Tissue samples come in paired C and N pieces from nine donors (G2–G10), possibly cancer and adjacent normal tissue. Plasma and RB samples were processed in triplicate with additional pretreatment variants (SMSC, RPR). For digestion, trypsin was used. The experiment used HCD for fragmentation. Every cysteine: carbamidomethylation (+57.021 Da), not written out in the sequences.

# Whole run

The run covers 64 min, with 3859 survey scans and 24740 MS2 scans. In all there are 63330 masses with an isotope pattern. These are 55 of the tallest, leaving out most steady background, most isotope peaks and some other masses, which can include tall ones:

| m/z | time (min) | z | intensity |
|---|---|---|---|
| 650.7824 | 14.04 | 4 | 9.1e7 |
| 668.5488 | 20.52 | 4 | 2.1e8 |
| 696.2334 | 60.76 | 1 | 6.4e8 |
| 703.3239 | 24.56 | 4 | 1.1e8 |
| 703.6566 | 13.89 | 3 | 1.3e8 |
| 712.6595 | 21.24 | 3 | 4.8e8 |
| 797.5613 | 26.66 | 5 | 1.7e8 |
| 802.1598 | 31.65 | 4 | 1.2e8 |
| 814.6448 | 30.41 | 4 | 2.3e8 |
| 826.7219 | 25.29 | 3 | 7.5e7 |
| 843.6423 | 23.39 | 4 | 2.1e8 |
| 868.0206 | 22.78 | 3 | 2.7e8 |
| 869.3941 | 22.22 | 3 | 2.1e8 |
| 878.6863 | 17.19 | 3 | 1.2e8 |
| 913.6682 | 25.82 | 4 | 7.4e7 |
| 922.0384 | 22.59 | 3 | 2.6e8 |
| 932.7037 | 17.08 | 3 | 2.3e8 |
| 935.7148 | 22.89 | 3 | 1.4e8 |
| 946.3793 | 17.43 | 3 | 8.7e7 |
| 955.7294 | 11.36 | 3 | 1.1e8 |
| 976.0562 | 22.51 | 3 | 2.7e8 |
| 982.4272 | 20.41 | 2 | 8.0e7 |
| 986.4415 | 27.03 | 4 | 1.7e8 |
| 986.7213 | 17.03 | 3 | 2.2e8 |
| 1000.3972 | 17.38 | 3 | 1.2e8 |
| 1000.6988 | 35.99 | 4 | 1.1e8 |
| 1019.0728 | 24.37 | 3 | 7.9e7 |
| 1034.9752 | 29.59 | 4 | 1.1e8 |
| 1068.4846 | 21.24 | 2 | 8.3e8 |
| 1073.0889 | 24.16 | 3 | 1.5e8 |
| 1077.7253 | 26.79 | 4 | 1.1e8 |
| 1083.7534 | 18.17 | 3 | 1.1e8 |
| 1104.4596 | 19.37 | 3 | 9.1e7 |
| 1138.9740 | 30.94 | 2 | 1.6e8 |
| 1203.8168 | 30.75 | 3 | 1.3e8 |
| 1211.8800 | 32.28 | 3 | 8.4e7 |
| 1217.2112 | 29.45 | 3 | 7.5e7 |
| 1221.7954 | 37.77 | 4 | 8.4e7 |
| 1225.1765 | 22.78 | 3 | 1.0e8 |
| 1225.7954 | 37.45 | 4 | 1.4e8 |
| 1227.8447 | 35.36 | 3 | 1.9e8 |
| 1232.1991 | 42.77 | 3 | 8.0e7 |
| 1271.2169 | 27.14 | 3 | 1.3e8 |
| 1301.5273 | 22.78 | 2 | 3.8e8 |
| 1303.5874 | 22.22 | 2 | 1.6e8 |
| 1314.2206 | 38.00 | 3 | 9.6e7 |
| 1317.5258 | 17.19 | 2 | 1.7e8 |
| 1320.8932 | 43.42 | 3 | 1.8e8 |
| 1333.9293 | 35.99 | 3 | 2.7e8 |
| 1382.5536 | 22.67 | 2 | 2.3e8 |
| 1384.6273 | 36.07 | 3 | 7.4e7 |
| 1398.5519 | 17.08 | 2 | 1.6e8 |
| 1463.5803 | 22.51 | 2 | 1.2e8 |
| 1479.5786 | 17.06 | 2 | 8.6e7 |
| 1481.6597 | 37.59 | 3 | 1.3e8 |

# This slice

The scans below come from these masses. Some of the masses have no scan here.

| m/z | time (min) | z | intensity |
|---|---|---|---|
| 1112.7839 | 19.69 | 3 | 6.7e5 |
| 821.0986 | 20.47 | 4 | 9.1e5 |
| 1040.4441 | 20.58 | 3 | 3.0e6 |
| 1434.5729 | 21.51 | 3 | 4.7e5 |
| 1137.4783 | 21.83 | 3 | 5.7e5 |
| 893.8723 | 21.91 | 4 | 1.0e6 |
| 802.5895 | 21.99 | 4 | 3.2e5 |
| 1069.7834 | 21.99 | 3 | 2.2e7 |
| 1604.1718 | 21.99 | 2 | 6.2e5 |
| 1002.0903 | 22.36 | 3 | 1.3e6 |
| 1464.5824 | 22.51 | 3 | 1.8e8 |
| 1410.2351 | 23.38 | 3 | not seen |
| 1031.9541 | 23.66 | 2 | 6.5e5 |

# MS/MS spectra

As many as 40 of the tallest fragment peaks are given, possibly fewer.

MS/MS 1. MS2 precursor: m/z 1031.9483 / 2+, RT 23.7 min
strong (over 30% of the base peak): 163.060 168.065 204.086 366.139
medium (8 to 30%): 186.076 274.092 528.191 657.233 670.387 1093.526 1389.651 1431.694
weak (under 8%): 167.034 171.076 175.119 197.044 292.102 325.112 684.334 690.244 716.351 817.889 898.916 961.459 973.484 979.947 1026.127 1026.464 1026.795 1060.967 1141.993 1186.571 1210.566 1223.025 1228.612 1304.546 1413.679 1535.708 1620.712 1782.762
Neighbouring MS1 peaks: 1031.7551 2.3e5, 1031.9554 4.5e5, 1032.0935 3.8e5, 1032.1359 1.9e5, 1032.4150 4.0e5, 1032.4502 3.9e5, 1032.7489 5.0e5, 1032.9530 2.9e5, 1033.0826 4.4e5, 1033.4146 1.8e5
Candidates: no peptide assigned

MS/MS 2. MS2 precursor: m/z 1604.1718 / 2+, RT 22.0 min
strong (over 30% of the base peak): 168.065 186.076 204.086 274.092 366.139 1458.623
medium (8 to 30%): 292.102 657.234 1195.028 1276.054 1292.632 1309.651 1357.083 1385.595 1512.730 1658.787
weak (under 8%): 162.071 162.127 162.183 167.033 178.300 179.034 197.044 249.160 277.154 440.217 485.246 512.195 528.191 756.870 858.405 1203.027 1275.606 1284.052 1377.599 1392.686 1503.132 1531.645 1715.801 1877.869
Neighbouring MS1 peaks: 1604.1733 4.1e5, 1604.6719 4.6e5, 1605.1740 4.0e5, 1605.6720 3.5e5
Candidates:
1) YLYLASN[Glycan:HexNAc4Hex4Fuc1NeuAc1]HSNK | highly likely
Ions assigned:
m/z 204.086: HexNAc oxonium
m/z 366.139: HexHexNAc oxonium
m/z 168.065: HexNAc-2H2O oxonium
m/z 186.076: HexNAc-H2O oxonium
m/z 274.092: NeuAc-H2O oxonium
m/z 1512.730: Y1
m/z 292.102: NeuAc oxonium
m/z 657.234: HexHexNAcNeuAc oxonium
m/z 1309.651: Y0
m/z 1658.787: Y1+Fuc
m/z 858.405: Y2++
m/z 756.870: Y1++
m/z 528.191: Hex2HexNAc oxonium
m/z 512.195: HexHexNAcFuc oxonium
m/z 485.246: y4
m/z 440.217: b3
m/z 277.154: b2
m/z 1715.801: Y2
m/z 1877.869: Y3
m/z 249.160: a2

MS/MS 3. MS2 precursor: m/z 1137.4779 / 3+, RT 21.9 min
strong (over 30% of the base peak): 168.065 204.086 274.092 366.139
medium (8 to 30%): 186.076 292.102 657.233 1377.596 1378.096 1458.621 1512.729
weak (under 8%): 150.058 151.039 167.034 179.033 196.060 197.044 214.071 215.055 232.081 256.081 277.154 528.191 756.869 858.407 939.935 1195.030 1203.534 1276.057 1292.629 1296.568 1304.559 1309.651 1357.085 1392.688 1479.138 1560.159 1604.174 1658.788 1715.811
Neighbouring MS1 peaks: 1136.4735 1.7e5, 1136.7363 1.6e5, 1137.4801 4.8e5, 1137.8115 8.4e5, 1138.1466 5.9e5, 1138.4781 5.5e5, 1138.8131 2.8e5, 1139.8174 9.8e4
Candidates: no confident match

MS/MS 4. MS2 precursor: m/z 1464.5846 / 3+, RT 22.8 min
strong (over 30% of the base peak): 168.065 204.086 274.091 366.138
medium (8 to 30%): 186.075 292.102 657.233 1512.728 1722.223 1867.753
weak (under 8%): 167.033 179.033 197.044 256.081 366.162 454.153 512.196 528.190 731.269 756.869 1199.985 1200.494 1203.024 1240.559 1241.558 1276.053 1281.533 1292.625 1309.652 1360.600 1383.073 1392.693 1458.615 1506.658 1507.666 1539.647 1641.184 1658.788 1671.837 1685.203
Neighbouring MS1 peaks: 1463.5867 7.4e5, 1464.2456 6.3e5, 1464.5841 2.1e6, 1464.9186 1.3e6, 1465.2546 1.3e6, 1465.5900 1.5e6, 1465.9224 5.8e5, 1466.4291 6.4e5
Candidates: unknown

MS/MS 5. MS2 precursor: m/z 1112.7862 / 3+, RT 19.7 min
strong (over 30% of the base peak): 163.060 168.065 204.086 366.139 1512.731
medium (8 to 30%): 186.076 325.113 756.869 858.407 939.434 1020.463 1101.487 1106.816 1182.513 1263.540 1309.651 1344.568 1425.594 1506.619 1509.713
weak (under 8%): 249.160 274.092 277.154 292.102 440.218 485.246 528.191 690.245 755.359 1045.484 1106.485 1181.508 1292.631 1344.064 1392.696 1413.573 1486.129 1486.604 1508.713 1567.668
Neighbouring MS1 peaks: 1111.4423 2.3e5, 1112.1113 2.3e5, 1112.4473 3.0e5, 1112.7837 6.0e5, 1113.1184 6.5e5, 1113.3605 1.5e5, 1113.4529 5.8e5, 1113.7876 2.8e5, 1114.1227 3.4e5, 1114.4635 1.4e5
Candidates:
1) YLYLASNHSNK with an N-glycan of about 2027 Da, composition not settled | highly likely
Ions assigned:
m/z 204.086: HexNAc oxonium
m/z 1512.731: Y1
m/z 366.139: HexHexNAc oxonium
m/z 168.065: HexNAc-2H2O oxonium
m/z 756.869: Y1++
m/z 186.076: HexNAc-H2O oxonium
m/z 1020.463: Y4++
m/z 939.434: Y3++
m/z 858.407: Y2++
m/z 1101.487: Y5++
m/z 1309.651: Y0
m/z 528.191: Hex2HexNAc oxonium
m/z 277.154: b2
m/z 249.160: a2
m/z 440.218: b3
m/z 485.246: y4

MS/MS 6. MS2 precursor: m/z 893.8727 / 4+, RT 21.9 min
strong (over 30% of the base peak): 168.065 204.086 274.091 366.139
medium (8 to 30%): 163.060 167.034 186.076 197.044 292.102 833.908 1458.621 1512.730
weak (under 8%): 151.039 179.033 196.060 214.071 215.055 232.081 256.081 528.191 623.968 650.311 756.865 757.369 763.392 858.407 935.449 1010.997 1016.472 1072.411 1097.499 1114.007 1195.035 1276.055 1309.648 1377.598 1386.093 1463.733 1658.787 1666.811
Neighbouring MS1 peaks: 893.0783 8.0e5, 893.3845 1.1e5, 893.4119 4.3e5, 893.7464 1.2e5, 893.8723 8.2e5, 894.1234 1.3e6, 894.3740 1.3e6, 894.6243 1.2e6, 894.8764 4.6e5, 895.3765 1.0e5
Candidates: unidentified

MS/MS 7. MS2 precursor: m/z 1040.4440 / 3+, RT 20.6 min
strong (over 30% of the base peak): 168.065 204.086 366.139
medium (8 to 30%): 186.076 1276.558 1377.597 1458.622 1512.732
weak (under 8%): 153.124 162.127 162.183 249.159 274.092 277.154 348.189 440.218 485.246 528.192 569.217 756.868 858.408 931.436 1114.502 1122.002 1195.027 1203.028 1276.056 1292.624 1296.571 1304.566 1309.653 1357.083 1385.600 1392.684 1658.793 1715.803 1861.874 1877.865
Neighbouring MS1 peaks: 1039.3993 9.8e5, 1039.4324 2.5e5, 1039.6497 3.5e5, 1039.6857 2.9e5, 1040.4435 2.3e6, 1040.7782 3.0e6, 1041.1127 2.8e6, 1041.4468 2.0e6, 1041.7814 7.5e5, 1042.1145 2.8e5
Candidates:
1) YLYLASN[Glycan:HexNAc5Hex4Fuc1]HSNK | highly likely
Ions assigned:
m/z 204.086: HexNAc oxonium
m/z 168.065: HexNAc-2H2O oxonium
m/z 366.139: HexHexNAc oxonium
m/z 186.076: HexNAc-H2O oxonium
m/z 1512.732: Y1
m/z 1309.653: Y0
m/z 858.408: Y2++
m/z 1658.793: Y1+Fuc
m/z 756.868: Y1++
m/z 1715.803: Y2
m/z 528.192: Hex2HexNAc oxonium
m/z 931.436: Y2+Fuc++
m/z 1861.874: Y2+Fuc
m/z 440.218: b3
m/z 277.154: b2
m/z 348.189: y3
m/z 249.159: a2
m/z 1877.865: Y3
m/z 485.246: y4

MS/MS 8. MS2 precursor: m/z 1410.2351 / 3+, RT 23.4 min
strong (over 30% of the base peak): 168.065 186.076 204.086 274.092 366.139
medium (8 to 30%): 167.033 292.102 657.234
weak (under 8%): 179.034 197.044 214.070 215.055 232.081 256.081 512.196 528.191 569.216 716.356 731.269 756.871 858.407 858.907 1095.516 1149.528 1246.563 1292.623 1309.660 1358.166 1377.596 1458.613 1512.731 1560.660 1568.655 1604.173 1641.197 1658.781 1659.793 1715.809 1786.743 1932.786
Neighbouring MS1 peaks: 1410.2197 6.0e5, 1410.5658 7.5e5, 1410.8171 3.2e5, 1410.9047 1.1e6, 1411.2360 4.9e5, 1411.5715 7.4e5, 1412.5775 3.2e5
Candidates: unknown

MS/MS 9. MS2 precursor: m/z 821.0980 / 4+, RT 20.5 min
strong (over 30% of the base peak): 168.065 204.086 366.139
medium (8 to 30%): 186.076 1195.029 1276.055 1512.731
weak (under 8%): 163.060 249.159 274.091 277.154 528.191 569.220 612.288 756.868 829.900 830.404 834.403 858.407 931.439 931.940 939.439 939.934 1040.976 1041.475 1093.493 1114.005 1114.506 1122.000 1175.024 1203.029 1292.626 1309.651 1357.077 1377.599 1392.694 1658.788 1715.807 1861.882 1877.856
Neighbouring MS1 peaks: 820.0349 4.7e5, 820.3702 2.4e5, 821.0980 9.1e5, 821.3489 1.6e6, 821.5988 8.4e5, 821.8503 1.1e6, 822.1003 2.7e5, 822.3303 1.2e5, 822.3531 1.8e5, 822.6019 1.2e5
Candidates: not identified

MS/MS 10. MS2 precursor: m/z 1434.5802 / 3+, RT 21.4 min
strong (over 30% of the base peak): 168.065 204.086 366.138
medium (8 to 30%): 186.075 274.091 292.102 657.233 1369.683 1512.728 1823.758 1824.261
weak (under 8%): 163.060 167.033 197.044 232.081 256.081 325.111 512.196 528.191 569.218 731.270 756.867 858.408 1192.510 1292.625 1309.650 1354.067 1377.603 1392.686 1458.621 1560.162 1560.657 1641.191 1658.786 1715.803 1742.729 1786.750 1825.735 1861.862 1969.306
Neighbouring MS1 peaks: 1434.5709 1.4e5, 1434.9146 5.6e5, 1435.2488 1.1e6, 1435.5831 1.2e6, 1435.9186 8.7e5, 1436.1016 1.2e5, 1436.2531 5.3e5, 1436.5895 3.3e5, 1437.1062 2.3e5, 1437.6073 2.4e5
Candidates: none found

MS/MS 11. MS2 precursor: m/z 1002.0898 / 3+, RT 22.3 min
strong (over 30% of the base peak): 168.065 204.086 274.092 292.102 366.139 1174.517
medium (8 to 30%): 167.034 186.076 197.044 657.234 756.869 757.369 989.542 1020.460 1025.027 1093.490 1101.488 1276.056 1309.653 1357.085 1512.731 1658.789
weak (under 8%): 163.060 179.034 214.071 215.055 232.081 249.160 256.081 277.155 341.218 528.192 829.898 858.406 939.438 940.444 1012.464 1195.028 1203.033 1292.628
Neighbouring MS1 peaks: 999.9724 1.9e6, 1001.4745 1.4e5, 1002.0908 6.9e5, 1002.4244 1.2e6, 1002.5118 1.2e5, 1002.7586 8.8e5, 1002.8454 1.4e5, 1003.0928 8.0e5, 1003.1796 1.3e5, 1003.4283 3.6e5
Candidates:
1) YLYLASN[Glycan:HexNAc3Hex4Fuc1NeuAc1]HSNK | highly likely
Ions assigned:
m/z 204.086: HexNAc oxonium
m/z 274.092: NeuAc-H2O oxonium
m/z 366.139: HexHexNAc oxonium
m/z 168.065: HexNAc-2H2O oxonium
m/z 292.102: NeuAc oxonium
m/z 186.076: HexNAc-H2O oxonium
m/z 1512.731: Y1
m/z 657.234: HexHexNAcNeuAc oxonium
m/z 757.369: y7
m/z 1309.653: Y0
m/z 756.869: Y1++
m/z 1020.460: Y4++
m/z 1101.488: Y5++
m/z 1658.789: Y1+Fuc
m/z 939.438: Y3++
m/z 858.406: Y2++
m/z 528.192: Hex2HexNAc oxonium
m/z 249.160: a2
m/z 829.898: Y1+Fuc++
m/z 277.155: b2

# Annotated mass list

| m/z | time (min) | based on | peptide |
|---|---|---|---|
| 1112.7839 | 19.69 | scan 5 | YLYLASNHSNK plus an N-glycan near 2027 Da; its composition is open |
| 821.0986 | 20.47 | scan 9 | unassigned |
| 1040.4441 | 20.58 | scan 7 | YLYLASN[Glycan:HexNAc5Hex4Fuc1]HSNK |
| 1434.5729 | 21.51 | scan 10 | unassigned |
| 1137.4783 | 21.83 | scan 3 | unassigned |
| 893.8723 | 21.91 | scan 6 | unassigned |
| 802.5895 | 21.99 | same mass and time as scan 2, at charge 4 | YLYLASN[Glycan:HexNAc4Hex4Fuc1NeuAc1]HSNK |
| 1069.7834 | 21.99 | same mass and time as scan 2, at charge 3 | YLYLASN[Glycan:HexNAc4Hex4Fuc1NeuAc1]HSNK |
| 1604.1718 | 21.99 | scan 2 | YLYLASN[Glycan:HexNAc4Hex4Fuc1NeuAc1]HSNK |
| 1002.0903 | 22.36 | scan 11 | YLYLASN[Glycan:HexNAc3Hex4Fuc1NeuAc1]HSNK |
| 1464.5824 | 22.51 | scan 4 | unassigned |
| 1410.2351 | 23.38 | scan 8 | unassigned |
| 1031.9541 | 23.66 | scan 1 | unassigned |